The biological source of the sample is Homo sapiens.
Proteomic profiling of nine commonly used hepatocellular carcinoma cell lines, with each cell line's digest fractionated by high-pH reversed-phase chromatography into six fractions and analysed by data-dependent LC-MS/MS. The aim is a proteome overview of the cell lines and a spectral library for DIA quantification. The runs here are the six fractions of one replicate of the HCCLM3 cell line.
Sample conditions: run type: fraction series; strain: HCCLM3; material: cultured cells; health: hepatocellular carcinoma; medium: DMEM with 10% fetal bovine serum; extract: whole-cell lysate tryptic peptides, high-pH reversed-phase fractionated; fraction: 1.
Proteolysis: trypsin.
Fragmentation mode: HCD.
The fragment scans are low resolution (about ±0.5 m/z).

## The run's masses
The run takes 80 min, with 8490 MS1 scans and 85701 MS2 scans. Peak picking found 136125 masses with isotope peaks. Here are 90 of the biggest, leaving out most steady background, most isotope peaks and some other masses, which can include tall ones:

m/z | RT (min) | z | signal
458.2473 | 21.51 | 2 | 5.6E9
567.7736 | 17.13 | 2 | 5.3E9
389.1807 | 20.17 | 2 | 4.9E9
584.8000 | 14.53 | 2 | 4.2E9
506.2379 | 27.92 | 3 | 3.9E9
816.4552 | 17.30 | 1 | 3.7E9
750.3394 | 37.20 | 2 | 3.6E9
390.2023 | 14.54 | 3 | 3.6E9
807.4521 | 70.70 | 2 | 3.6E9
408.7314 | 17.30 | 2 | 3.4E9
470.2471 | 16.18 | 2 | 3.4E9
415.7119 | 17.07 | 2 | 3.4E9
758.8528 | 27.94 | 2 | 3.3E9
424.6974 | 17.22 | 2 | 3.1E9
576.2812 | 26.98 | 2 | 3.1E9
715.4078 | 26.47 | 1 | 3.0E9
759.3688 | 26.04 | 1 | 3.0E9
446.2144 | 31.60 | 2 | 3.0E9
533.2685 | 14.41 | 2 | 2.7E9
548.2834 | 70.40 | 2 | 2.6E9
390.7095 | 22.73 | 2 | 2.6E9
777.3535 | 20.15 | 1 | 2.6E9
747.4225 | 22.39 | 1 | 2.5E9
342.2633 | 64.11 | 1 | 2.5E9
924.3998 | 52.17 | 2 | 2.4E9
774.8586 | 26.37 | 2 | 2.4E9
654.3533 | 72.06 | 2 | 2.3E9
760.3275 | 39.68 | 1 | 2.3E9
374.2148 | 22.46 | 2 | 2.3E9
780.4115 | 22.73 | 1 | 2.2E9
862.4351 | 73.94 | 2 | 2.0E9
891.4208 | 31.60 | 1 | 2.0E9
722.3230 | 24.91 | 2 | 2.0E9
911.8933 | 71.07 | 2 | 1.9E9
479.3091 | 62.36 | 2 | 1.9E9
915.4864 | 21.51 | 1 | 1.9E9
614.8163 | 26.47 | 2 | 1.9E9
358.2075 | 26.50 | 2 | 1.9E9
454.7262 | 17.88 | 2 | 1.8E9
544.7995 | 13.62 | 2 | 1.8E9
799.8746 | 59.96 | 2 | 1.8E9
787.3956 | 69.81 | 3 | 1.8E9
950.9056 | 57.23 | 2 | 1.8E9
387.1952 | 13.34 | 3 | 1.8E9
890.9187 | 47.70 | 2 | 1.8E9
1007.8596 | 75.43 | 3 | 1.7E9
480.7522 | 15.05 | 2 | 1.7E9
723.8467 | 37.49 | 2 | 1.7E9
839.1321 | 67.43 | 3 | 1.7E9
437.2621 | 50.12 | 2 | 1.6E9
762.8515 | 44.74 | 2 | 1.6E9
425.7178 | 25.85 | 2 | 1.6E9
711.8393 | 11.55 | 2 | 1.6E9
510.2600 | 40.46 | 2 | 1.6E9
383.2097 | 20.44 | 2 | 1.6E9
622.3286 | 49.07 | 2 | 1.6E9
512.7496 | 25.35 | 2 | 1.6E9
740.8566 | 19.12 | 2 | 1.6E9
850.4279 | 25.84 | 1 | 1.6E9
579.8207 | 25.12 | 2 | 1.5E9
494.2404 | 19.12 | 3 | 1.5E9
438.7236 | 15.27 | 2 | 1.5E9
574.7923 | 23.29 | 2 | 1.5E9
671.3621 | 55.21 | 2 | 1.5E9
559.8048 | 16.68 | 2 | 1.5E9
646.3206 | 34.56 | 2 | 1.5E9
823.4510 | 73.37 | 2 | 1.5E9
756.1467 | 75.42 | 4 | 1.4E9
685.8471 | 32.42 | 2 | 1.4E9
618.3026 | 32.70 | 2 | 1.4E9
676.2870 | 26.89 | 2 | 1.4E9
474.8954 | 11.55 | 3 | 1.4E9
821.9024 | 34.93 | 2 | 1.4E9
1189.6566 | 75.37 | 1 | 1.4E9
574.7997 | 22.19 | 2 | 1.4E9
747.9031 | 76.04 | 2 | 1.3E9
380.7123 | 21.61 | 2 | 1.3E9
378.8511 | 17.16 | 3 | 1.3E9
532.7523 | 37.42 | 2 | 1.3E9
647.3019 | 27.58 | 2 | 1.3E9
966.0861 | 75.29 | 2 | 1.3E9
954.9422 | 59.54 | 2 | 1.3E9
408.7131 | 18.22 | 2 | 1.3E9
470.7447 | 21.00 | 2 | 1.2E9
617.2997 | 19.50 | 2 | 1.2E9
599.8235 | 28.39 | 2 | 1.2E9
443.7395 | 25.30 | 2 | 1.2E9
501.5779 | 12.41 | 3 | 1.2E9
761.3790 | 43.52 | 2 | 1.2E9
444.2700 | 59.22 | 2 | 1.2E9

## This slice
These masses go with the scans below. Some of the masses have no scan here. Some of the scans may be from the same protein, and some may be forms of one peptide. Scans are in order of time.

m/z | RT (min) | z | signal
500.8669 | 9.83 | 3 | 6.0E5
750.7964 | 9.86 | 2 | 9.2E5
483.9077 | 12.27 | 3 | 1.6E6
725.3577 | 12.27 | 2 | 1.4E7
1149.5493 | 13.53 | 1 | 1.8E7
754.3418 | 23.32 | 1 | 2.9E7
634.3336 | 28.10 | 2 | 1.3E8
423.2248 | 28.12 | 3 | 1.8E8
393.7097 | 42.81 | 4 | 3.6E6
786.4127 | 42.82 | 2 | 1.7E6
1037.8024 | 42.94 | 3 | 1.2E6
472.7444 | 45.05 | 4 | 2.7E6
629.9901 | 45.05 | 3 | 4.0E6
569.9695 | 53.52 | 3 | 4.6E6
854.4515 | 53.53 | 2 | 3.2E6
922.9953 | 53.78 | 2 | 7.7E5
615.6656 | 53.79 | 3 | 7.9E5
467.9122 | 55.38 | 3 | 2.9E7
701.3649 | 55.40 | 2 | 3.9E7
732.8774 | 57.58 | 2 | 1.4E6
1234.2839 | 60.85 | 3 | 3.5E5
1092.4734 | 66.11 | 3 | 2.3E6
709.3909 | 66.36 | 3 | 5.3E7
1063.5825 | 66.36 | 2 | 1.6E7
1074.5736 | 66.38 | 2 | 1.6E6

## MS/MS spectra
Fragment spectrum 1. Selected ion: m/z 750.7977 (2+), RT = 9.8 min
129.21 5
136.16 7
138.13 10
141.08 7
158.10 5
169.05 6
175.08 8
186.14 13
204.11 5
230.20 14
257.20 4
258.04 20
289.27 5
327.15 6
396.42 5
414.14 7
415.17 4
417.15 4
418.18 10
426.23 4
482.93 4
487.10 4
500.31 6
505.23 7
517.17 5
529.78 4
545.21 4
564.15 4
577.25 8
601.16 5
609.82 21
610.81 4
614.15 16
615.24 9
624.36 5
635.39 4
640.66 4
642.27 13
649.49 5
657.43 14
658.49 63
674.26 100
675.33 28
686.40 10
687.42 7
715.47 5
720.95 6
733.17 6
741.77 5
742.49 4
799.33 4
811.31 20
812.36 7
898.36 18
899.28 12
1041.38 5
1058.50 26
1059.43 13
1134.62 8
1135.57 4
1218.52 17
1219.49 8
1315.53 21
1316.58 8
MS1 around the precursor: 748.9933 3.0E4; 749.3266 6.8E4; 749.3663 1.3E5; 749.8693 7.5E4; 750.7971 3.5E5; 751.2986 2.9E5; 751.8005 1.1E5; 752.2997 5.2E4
Putative peptide: ANPC(cam)C(cam)SHPC(cam)QNR
Probability: 99%
Identified fragments: 169.05 [b2-NH3], 175.08 [y1], 186.14 [b2], 289.27 [y2], 417.15 [y3], 426.23 [b4-NH3], 529.78 [y8++], 577.25 [y4], 609.82 [y9++], 658.49 [y10++], 674.26 [y5], 675.33 [y5 isotope], 715.47 [y11++], 741.77 [precursor-H2O++], 799.33 [a7], 811.31 [y6], 812.36 [y6 isotope], 898.36 [y7], 899.28 [y7 isotope], 1041.38 [y8-NH3], 1058.50 [y8], 1059.43 [y8 isotope], 1218.52 [y9], 1219.49 [y9 isotope], 1315.53 [y10], 1316.58 [y10 isotope]

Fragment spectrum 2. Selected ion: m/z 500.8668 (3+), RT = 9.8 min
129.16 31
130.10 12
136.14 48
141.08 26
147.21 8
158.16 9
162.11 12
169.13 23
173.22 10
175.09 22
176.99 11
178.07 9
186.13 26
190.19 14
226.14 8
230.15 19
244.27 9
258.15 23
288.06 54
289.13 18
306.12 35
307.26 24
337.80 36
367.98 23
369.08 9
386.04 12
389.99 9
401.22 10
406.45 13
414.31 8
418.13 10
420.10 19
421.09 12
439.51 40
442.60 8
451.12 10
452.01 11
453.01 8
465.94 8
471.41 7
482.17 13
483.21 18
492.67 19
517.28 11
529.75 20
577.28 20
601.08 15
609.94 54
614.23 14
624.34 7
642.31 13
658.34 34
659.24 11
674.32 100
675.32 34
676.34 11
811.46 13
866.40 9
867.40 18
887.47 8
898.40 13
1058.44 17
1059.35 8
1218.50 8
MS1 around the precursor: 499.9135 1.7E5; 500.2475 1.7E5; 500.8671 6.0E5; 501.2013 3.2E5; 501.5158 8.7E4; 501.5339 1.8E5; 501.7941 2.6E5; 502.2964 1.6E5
The same neutral mass as scan 1, at another charge and at about the same time. Recurring here: that scan's y5, y6, y7, y8, y8++, y9, y9++ and y10++.
Putative peptide: ANPC(cam)C(cam)SHPC(cam)QNR
Probability: 99%
Identified fragments: 158.16 [a2 or y1-NH3], 169.13 [b2-NH3], 175.09 [y1], 186.13 [b2], 337.80 [y5++], 406.45 [y6++], 414.31 [b7++], 439.51 [y10+++], 529.75 [y8++], 577.28 [y4], 609.94 [y9++], 658.34 [y10++], 674.32 [y5], 675.32 [y5 isotope], 811.46 [y6], 898.40 [y7], 1058.44 [y8], 1059.35 [y8 isotope], 1218.50 [y9]

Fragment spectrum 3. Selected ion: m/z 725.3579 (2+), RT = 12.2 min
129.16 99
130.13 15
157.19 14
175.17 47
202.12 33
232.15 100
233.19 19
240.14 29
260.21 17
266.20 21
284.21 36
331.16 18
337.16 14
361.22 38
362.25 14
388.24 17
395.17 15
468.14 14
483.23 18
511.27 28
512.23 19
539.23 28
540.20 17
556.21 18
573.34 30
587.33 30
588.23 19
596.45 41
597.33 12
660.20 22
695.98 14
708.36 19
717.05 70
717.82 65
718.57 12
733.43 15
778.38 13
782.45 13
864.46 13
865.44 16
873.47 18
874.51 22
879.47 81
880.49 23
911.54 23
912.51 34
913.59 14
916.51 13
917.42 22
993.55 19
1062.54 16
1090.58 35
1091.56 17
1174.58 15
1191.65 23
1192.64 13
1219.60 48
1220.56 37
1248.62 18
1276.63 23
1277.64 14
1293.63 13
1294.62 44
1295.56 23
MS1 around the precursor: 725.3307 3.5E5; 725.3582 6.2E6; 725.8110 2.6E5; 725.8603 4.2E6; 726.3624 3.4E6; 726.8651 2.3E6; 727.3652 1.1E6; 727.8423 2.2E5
Putative peptide: MKQEPVKPEEGR, carrying a sodium ion in place of a proton (+21.982 Da) at an undetermined site
Probability: 90%
Identified fragments: 157.19 [y1-H2O], 175.17 [y1], 232.15 [y2 or a2], 260.21 [b2], 361.22 [y3], 388.24 [b3], 511.27 [a4], 539.23 [b4], 587.33 [y5], 911.54 [y8], 1062.54 [y9]

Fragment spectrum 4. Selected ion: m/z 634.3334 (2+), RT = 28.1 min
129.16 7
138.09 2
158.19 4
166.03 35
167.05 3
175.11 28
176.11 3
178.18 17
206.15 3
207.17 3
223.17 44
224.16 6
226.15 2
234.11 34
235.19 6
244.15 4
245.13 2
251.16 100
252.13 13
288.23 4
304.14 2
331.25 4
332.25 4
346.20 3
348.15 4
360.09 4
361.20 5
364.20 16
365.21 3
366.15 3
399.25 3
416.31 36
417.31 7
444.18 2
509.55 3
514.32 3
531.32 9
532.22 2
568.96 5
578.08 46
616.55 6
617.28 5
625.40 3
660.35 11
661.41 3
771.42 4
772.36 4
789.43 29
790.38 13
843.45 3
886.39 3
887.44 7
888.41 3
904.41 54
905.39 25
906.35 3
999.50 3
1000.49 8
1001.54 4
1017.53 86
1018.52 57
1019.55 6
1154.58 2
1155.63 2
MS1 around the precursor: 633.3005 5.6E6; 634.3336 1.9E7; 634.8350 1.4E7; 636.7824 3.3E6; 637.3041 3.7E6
Putative peptide: LHLDEEDKLR
Probability: 99%
Identified fragments: 175.11 [y1], 223.17 [a2], 251.16 [b2], 288.23 [y2], 346.20 [b3-H2O], 364.20 [b3], 365.21 [b3 isotope], 399.25 [y3-NH3], 416.31 [y3], 417.31 [y3 isotope], 514.32 [y4-NH3], 531.32 [y4], 532.22 [y4 isotope], 578.08 [y9++], 625.40 [precursor-H2O++], 660.35 [y5], 661.41 [y5 isotope], 771.42 [y6-H2O], 789.43 [y6], 790.38 [y6 isotope], 886.39 [y7-H2O], 887.44 [y7-NH3], 888.41 [y7-NH3 isotope], 904.41 [y7], 905.39 [y7 isotope], 999.50 [y8-H2O], 1000.49 [y8-NH3], 1001.54 [y8-NH3 isotope], 1017.53 [y8], 1018.52 [y8 isotope], 1154.58 [y9]

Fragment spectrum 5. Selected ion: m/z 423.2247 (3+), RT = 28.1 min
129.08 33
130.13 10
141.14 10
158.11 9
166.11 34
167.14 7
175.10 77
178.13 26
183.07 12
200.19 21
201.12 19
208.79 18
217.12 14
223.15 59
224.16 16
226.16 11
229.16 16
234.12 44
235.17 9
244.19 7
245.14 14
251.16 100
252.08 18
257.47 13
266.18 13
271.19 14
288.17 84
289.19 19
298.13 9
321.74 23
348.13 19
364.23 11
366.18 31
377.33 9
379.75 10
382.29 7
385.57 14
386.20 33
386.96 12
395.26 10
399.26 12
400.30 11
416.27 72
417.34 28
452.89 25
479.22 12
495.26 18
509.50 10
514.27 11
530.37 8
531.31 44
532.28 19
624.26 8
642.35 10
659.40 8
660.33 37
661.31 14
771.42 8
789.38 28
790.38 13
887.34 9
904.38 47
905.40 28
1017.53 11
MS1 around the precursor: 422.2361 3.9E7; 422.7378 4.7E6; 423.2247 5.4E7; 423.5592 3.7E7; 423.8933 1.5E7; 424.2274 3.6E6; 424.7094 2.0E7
The same neutral mass as scan 4, in a different charge state and at about the same time. Shared peaks include scan 4's y1, y2, y3, y4, y5, y6, y7 and y8.
Putative peptide: LHLDEEDKLR
Probability: 99%
Identified fragments: 158.11 [y1-NH3], 175.10 [y1], 208.79 [y3++], 223.15 [a2], 251.16 [b2], 266.18 [y4++], 271.19 [y2-NH3], 288.17 [y2], 364.23 [b3], 395.26 [y6++], 399.26 [y3-NH3], 416.27 [y3], 417.34 [y3 isotope], 452.89 [y7++], 479.22 [b4], 509.50 [y8++], 514.27 [y4-NH3], 531.31 [y4], 532.28 [y4 isotope], 642.35 [y5-H2O], 660.33 [y5], 661.31 [y5 isotope], 771.42 [y6-H2O], 789.38 [y6], 790.38 [y6 isotope], 887.34 [y7-NH3], 904.38 [y7], 905.40 [y7 isotope], 1017.53 [y8]

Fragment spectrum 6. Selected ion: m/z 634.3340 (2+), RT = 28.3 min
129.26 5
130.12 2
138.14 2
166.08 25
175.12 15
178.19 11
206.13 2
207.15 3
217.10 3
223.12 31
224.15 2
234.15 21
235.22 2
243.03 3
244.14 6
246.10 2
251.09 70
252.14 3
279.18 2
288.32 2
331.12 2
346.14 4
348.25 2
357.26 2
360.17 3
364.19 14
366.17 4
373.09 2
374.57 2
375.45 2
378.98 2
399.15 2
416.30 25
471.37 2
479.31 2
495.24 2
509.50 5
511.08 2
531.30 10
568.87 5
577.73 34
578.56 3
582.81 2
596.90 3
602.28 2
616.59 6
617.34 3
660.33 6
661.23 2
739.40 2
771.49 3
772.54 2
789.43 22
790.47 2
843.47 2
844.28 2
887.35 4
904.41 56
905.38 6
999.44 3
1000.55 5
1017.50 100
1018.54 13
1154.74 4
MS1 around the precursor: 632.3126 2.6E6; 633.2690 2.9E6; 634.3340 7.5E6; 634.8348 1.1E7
Same neutral mass as scan 5, at another charge and at about the same time. Recurring here: that scan's b4, y1, y3, y4, y5, y6, y7 and y8.
Putative peptide: LHLDEEDKLR
Probability: 99%
Identified fragments: 175.12 [y1], 223.12 [a2], 234.15 [b2-NH3], 251.09 [b2], 346.14 [b3-H2O], 364.19 [b3], 416.30 [y3], 479.31 [b4], 531.30 [y4], 577.73 [y9++], 660.33 [y5], 661.23 [y5 isotope], 789.43 [y6], 790.47 [y6 isotope], 887.35 [y7-NH3], 904.41 [y7], 905.38 [y7 isotope], 999.44 [y8-H2O], 1000.55 [y8-NH3], 1017.50 [y8], 1018.54 [y8 isotope]

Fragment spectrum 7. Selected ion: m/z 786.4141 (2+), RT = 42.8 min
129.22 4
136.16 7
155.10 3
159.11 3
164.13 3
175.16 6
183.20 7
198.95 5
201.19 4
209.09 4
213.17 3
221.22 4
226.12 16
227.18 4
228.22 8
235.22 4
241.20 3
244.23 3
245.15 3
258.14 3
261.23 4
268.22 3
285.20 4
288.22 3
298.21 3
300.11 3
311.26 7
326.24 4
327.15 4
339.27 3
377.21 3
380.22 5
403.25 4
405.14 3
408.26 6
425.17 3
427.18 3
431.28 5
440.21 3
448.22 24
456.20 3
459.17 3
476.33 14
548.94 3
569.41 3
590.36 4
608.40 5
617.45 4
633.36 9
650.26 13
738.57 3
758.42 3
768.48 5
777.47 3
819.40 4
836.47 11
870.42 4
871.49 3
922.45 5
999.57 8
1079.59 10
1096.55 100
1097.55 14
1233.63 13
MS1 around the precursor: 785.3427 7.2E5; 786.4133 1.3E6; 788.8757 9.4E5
Putative peptide: AGPLHPYWPQHLR
Probability: 99%
Identified fragments: 136.16 [imm. Y], 159.11 [imm. W], 175.16 [y1], 226.12 [b3], 288.22 [y2], 311.26 [a4], 339.27 [b4], 408.26 [y3-NH3], 425.17 [y3], 448.22 [a5], 476.33 [b5], 548.94 [y8++], 617.45 [y9++], 633.36 [y5-NH3], 650.26 [y5], 777.47 [precursor-H2O++], 819.40 [y6-NH3], 836.47 [y6], 922.45 [b8], 999.57 [y7], 1079.59 [y8-NH3], 1096.55 [y8], 1097.55 [y8 isotope], 1233.63 [y9]

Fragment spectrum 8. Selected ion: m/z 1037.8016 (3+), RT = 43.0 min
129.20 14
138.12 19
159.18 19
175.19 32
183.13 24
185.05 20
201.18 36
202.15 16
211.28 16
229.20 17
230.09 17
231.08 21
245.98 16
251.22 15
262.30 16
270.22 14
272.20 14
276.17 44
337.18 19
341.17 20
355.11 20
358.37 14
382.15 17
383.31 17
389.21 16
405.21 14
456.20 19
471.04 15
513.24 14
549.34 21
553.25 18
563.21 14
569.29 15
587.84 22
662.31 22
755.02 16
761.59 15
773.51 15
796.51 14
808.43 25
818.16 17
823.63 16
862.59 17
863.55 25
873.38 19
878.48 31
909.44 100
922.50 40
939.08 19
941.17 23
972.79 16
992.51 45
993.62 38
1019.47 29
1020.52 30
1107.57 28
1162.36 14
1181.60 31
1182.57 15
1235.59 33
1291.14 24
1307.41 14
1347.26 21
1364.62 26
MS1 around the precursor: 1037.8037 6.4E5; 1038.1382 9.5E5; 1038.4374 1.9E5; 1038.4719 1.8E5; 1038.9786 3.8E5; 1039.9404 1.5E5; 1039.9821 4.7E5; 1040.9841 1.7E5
Putative peptide: EVGNMTGTTEINSDQGLEKDNSELGSETR
Probability: 90%
Identified fragments: 175.19 [y1], 201.18 [a2], 229.20 [b2], 276.17 [y2], 382.15 [b4-H2O], 405.21 [y3], 513.24 [b5-H2O], 549.34 [y5], 662.31 [y6], 818.16 [b16++], 873.38 [b9-H2O], 878.48 [y8], 939.08 [b18++], 992.51 [y9], 1020.52 [b10], 1107.57 [y10], 1235.59 [y11], 1291.14 [y24++], 1364.62 [y12]

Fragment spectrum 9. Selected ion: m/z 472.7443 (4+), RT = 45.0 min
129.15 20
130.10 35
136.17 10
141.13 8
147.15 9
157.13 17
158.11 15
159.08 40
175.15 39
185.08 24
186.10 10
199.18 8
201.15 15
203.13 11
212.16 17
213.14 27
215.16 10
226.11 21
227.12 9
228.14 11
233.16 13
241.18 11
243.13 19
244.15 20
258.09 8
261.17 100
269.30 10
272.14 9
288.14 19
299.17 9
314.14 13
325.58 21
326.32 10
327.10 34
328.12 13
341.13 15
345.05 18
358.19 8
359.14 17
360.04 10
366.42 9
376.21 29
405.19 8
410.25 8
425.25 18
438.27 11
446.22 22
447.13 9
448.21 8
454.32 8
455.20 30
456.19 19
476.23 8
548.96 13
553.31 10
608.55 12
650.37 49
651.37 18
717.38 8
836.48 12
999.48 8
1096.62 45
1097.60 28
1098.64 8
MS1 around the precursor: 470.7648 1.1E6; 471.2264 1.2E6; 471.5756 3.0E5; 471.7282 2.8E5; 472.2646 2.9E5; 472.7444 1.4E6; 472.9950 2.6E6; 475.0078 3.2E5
Against scan 7, this peptide measures about 316.13 Da heavier. Shared peaks include that scan's y1, y2, y3, y5, y6, y7, y8 and y8++.
Putative peptide: TTNAGPLHPYWPQHLR
Probability: 99%
Identified fragments: 136.17 [imm. Y], 157.13 [y1-H2O], 159.08 [imm. W], 175.15 [y1], 185.08 [b2-H2O], 203.13 [b2], 213.14 [y3++], 288.14 [y2], 299.17 [b3-H2O], 425.25 [y3], 548.96 [y8++], 553.31 [y4], 650.37 [y5], 651.37 [y5 isotope], 836.48 [y6], 999.48 [y7], 1096.62 [y8], 1097.60 [y8 isotope]

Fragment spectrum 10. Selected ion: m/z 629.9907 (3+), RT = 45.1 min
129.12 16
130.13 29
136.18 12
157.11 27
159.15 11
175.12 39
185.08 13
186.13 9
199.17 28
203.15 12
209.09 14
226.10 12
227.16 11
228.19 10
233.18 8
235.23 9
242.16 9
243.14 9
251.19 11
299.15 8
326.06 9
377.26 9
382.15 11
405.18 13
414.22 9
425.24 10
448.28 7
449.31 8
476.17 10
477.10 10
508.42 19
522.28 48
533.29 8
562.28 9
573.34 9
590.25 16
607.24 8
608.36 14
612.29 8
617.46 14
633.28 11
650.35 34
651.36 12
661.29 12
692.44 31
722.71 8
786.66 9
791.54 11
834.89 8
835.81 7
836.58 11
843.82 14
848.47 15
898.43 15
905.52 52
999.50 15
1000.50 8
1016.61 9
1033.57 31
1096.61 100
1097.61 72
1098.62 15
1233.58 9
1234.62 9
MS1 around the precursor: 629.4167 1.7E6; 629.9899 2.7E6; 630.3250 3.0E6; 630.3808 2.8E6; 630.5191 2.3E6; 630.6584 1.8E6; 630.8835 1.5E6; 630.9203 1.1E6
Same neutral mass as scan 9, in a different charge state and at about the same time. The peaks in common include scan 9's b2, y1, y3, y5, y6, y7 and y8.
Putative peptide: TTNAGPLHPYWPQHLR
Probability: 98%
Identified fragments: 136.18 [imm. Y], 157.11 [y1-H2O], 159.15 [imm. W], 175.12 [y1], 185.08 [b2-H2O], 203.15 [b2], 299.15 [b3-H2O], 425.24 [y3], 617.46 [y9++], 633.28 [y5-NH3], 650.35 [y5], 651.36 [y5 isotope], 722.71 [y11++], 786.66 [y13++], 836.58 [y6], 843.82 [y14++], 848.47 [b15-H2O++], 999.50 [y7], 1000.50 [y7 isotope], 1096.61 [y8], 1097.61 [y8 isotope], 1233.58 [y9], 1234.62 [y9 isotope]

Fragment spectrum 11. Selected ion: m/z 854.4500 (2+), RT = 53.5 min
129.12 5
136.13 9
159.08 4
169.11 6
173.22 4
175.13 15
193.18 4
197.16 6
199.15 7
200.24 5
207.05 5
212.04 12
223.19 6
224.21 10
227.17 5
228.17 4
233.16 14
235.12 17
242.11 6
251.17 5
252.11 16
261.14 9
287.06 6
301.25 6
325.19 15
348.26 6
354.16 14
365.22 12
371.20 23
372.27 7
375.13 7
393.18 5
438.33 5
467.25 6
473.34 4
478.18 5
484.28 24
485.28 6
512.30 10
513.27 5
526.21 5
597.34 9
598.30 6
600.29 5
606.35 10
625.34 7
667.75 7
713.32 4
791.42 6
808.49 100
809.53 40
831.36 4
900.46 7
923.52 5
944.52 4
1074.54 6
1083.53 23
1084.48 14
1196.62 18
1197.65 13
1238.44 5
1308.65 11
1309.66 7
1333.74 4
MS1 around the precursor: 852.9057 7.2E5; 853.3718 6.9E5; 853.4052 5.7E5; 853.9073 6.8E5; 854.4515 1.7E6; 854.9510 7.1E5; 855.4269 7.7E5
Putative peptide: FINHLC(cam)DPNIIPVR
Probability: 99%
Identified fragments: 175.13 [y1], 233.16 [a2], 261.14 [b2], 354.16 [y3-NH3], 371.20 [y3], 372.27 [y3 isotope], 375.13 [b3], 467.25 [y4-NH3], 484.28 [y4], 485.28 [y4 isotope], 512.30 [b4], 597.34 [y5], 625.34 [b5], 791.42 [y7-NH3], 808.49 [y7], 809.53 [y7 isotope], 900.46 [b7], 923.52 [y8], 1083.53 [y9], 1084.48 [y9 isotope], 1196.62 [y10], 1197.65 [y10 isotope], 1333.74 [y11]

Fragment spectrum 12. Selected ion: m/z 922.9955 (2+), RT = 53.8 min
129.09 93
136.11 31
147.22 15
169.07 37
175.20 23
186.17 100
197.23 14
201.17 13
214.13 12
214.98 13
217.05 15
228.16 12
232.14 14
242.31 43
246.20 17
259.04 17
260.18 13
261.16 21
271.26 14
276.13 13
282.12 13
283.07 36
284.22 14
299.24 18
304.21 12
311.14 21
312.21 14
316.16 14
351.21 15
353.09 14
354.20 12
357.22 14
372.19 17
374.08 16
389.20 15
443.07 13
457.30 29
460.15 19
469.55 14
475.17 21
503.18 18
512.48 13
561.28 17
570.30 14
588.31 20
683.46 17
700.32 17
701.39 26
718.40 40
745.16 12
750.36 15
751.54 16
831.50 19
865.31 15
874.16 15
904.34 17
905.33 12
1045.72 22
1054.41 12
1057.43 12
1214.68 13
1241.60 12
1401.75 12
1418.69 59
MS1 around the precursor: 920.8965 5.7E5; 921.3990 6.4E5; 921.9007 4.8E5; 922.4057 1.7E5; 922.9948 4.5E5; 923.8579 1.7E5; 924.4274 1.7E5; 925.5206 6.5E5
Putative peptide: GQLKPFETLLSQNQGGK
Probability: 99%
Identified fragments: 129.09 [y1-H2O], 147.22 [y1], 169.07 [b2-NH3], 186.17 [b2], 261.16 [y3], 271.26 [a3], 282.12 [b3-NH3], 299.24 [b3], 372.19 [y4-NH3], 389.20 [y4], 503.18 [y5], 701.39 [y7-NH3], 718.40 [y7], 831.50 [y8], 1045.72 [y10], 1214.68 [b11], 1401.75 [y13-NH3], 1418.69 [y13]

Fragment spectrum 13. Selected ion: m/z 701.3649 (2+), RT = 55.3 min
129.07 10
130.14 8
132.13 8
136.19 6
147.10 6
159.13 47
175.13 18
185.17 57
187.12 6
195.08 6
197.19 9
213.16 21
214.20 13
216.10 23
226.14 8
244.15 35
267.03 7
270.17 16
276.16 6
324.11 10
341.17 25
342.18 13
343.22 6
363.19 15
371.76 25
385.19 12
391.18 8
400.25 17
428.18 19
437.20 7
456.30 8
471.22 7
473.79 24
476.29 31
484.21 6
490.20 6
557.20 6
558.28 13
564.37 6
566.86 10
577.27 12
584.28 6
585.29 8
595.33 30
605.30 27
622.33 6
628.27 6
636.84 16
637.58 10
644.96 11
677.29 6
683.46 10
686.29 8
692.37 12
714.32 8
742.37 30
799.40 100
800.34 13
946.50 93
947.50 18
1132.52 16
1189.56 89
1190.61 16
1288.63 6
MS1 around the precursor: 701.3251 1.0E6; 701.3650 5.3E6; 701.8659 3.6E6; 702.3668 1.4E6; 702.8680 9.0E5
Putative peptide: LVGWFGHELSTR
Probability: 99%
Identified fragments: 159.13 [imm. W], 175.13 [y1], 185.17 [a2], 195.08 [b2-H2O], 213.16 [b2], 270.17 [b3], 276.16 [y2], 363.19 [y3], 371.76 [y6++], 391.18 [y7-H2O++], 400.25 [y7++], 428.18 [a4], 456.30 [b4], 473.79 [y8++], 476.29 [y4], 566.86 [y9++], 585.29 [b5-H2O], 595.33 [y10++], 605.30 [y5], 644.96 [y11++], 692.37 [precursor-H2O++], 742.37 [y6], 799.40 [y7], 800.34 [y7 isotope], 946.50 [y8], 947.50 [y8 isotope], 1132.52 [y9], 1189.56 [y10], 1190.61 [y10 isotope], 1288.63 [y11]

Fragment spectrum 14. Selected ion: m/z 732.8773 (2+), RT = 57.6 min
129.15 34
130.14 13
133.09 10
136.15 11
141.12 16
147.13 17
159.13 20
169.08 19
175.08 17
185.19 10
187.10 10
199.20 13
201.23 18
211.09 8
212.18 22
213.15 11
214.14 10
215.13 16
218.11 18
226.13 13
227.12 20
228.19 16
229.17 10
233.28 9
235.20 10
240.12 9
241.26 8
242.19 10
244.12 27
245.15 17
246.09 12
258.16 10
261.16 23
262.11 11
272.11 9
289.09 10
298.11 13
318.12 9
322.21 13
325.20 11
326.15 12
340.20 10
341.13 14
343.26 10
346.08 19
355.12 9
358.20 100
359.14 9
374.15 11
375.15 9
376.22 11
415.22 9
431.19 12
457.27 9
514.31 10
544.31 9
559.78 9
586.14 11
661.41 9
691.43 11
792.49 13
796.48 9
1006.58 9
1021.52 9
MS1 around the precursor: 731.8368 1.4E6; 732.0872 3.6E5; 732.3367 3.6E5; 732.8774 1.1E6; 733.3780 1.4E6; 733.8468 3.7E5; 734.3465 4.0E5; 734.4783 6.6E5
Putative peptide: GC(cam)QLTITFSVPNK
Probability: 99%
Identified fragments: 129.15 [y1-H2O], 147.13 [y1], 218.11 [b2], 244.12 [y2-NH3], 261.16 [y2], 318.12 [a3], 340.20 [y3-H2O], 346.08 [b3], 358.20 [y3], 359.14 [y3 isotope], 431.19 [a4], 457.27 [y4], 544.31 [y5], 691.43 [y6], 792.49 [y7], 1006.58 [y9]

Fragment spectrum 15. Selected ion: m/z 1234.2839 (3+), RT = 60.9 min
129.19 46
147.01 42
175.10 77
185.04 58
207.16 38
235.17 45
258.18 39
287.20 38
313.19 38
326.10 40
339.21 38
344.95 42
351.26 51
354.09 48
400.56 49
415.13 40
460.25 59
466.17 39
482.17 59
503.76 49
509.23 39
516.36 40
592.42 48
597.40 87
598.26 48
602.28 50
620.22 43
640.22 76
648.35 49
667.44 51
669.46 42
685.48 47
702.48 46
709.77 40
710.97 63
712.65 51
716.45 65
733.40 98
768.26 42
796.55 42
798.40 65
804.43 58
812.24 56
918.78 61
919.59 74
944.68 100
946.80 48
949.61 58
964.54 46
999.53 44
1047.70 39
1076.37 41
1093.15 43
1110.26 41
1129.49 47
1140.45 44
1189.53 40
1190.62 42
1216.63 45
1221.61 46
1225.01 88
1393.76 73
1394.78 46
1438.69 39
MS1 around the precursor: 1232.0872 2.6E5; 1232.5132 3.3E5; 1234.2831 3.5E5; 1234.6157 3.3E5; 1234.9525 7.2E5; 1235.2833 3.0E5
Putative peptide: GNTPLHLAC(cam)EQGC(cam)LASVGVLTQSC(cam)TTPHLHSILK via the M+1 peak
Probability: 90%
Identified fragments: 147.01 [y1], 460.25 [y4], 597.40 [y5], 733.40 [b7], 804.43 [b8], 944.68 [y8], 946.80 [y17++], 964.54 [b9], 1221.61 [b11], 1393.76 [y12], 1394.78 [y12 isotope], 1438.69 [b13]

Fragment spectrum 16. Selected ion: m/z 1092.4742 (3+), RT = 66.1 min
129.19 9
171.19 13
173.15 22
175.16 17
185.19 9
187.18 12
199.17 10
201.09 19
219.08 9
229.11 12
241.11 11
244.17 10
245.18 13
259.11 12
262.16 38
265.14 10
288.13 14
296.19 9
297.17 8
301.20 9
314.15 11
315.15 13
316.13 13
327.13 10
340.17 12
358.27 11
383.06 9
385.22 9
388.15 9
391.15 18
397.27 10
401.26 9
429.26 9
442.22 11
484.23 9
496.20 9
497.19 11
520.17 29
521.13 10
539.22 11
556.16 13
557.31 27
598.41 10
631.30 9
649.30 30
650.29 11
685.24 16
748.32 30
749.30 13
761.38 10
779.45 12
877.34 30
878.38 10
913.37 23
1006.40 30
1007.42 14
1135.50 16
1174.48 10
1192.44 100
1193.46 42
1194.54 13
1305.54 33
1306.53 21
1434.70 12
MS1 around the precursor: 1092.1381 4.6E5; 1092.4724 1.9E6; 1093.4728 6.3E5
Putative peptide: SISGSTYTPSEAGNELDMELGEEEVEEESR via the M+1 peak
Probability: 90%
Identified fragments: 173.15 [a2 or b4++], 175.16 [y1], 201.09 [b2], 262.16 [y2], 288.13 [b3], 327.13 [b4-H2O], 391.15 [y3], 520.17 [y4], 521.13 [y4 isotope], 649.30 [y5], 650.29 [y5 isotope], 748.32 [y6], 749.30 [y6 isotope], 877.34 [y7], 878.38 [y7 isotope], 1006.40 [y8], 1007.42 [y8 isotope], 1135.50 [y9], 1174.48 [y10-H2O], 1192.44 [y10], 1193.46 [y10 isotope], 1305.54 [y11], 1306.53 [y11 isotope], 1434.70 [y12]

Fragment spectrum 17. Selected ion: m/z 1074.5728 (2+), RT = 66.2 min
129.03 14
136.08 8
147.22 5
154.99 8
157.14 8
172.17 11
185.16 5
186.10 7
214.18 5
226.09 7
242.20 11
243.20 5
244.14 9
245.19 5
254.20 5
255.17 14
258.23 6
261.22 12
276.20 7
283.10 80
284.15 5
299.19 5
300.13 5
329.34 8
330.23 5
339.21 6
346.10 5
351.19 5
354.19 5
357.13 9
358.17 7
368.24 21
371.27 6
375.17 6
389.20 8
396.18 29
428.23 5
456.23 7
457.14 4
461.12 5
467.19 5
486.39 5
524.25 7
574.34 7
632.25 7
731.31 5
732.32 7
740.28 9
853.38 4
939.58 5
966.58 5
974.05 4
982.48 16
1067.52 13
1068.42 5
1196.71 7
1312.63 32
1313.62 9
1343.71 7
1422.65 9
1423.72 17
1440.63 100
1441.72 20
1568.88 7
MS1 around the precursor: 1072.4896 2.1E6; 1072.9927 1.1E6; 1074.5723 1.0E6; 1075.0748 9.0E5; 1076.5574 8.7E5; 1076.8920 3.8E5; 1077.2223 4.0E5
Putative peptide: no confident match

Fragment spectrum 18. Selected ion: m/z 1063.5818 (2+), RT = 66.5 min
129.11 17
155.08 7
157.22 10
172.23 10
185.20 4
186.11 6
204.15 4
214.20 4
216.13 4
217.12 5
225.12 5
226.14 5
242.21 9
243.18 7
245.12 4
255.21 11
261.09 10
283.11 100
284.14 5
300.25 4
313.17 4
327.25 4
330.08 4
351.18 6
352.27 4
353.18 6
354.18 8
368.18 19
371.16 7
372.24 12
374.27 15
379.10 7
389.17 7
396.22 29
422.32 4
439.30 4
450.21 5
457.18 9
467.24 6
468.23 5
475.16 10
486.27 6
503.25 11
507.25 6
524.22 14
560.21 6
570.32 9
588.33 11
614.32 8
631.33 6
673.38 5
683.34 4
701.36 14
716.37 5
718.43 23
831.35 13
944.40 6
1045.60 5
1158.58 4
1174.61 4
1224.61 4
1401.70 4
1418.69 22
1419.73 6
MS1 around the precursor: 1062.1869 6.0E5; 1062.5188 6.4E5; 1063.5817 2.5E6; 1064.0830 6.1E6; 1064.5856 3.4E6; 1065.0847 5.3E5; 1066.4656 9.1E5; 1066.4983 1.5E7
Against scan 12, this peptide measures about 281.17 Da heavier. The peaks in common include scan 12's y3, y4, y5, y7, y8, y10 and y13. Shifted by that mass: that scan's b2 to 467.24 (b5 here).
Putative peptide: ALPGQLKPFETLLSQNQGGK
Probability: 99%
Identified fragments: 129.11 [y1-H2O], 157.22 [a2], 185.20 [b2], 186.11 [y2-H2O], 204.15 [y2], 261.09 [y3], 371.16 [y4-H2O], 372.24 [y4-NH3], 389.17 [y4], 439.30 [a5], 450.21 [b5-NH3], 467.24 [b5], 486.27 [y5-NH3], 503.25 [y5], 614.32 [y6-NH3], 631.33 [y6], 718.43 [y7], 831.35 [y8], 944.40 [y9], 1045.60 [y10], 1174.61 [y11], 1401.70 [y13-NH3], 1418.69 [y13], 1419.73 [y13 isotope]

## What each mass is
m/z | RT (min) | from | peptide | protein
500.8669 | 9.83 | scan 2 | ANPC(cam)C(cam)SHPC(cam)QNR | PTGS2
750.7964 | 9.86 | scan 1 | ANPC(cam)C(cam)SHPC(cam)QNR | PTGS2
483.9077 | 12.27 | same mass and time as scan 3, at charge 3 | MKQEPVKPEEGR with a sodium ion in place of a proton (+21.982 Da); the site is not settled | RHOA
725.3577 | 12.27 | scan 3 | MKQEPVKPEEGR with a sodium ion in place of a proton (+21.982 Da); the site is not settled | RHOA
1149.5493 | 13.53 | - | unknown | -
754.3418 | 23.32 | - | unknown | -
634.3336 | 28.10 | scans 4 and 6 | LHLDEEDKLR | KYNU
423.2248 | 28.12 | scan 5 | LHLDEEDKLR | KYNU
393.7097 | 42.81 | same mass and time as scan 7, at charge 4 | AGPLHPYWPQHLR | EBP
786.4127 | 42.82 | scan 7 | AGPLHPYWPQHLR | EBP
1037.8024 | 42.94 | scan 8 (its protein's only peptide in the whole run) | EVGNMTGTTEINSDQGLEKDNSELGSETR | YY1AP1 (rests on one peptide)
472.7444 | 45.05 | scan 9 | TTNAGPLHPYWPQHLR | EBP
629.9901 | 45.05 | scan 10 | TTNAGPLHPYWPQHLR | EBP
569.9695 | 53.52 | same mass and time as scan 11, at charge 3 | FINHLC(cam)DPNIIPVR | EHMT2
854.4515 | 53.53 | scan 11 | FINHLC(cam)DPNIIPVR | EHMT2
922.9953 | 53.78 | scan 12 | GQLKPFETLLSQNQGGK | GSTP1
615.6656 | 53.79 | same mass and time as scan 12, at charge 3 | GQLKPFETLLSQNQGGK | GSTP1
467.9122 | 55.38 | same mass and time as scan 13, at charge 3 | LVGWFGHELSTR | KYNU
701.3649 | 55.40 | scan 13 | LVGWFGHELSTR | KYNU
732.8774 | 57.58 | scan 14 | GC(cam)QLTITFSVPNK | KYNU
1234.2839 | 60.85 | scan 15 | GNTPLHLAC(cam)EQGC(cam)LASVGVLTQSC(cam)TTPHLHSILK via the M+1 peak | NFKBIA
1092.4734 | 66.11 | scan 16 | SISGSTYTPSEAGNELDMELGEEEVEEESR via the M+1 peak | MAF1
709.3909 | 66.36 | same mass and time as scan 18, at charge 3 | ALPGQLKPFETLLSQNQGGK | GSTP1
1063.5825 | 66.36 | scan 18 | ALPGQLKPFETLLSQNQGGK | GSTP1
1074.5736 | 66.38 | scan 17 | unknown | -

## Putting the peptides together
- Scans 4, 5, 6, 13 and 14: 3 peptides of Kynureninase (KYNU, Q16719). These scans cover residues 31-40, 302-313 and 400-412 of its 465 residues.
- Scans 7, 9 and 10: 2 peptides of 3-beta-hydroxysteroid-Delta(8),Delta(7)-isomerase (EBP, Q15125). These scans cover residues 2-17 of its 230 residues.
- Scans 12 and 18: 2 peptides of Glutathione S-transferase P (GSTP1, P09211). These scans cover residues 122-141 of its 210 residues.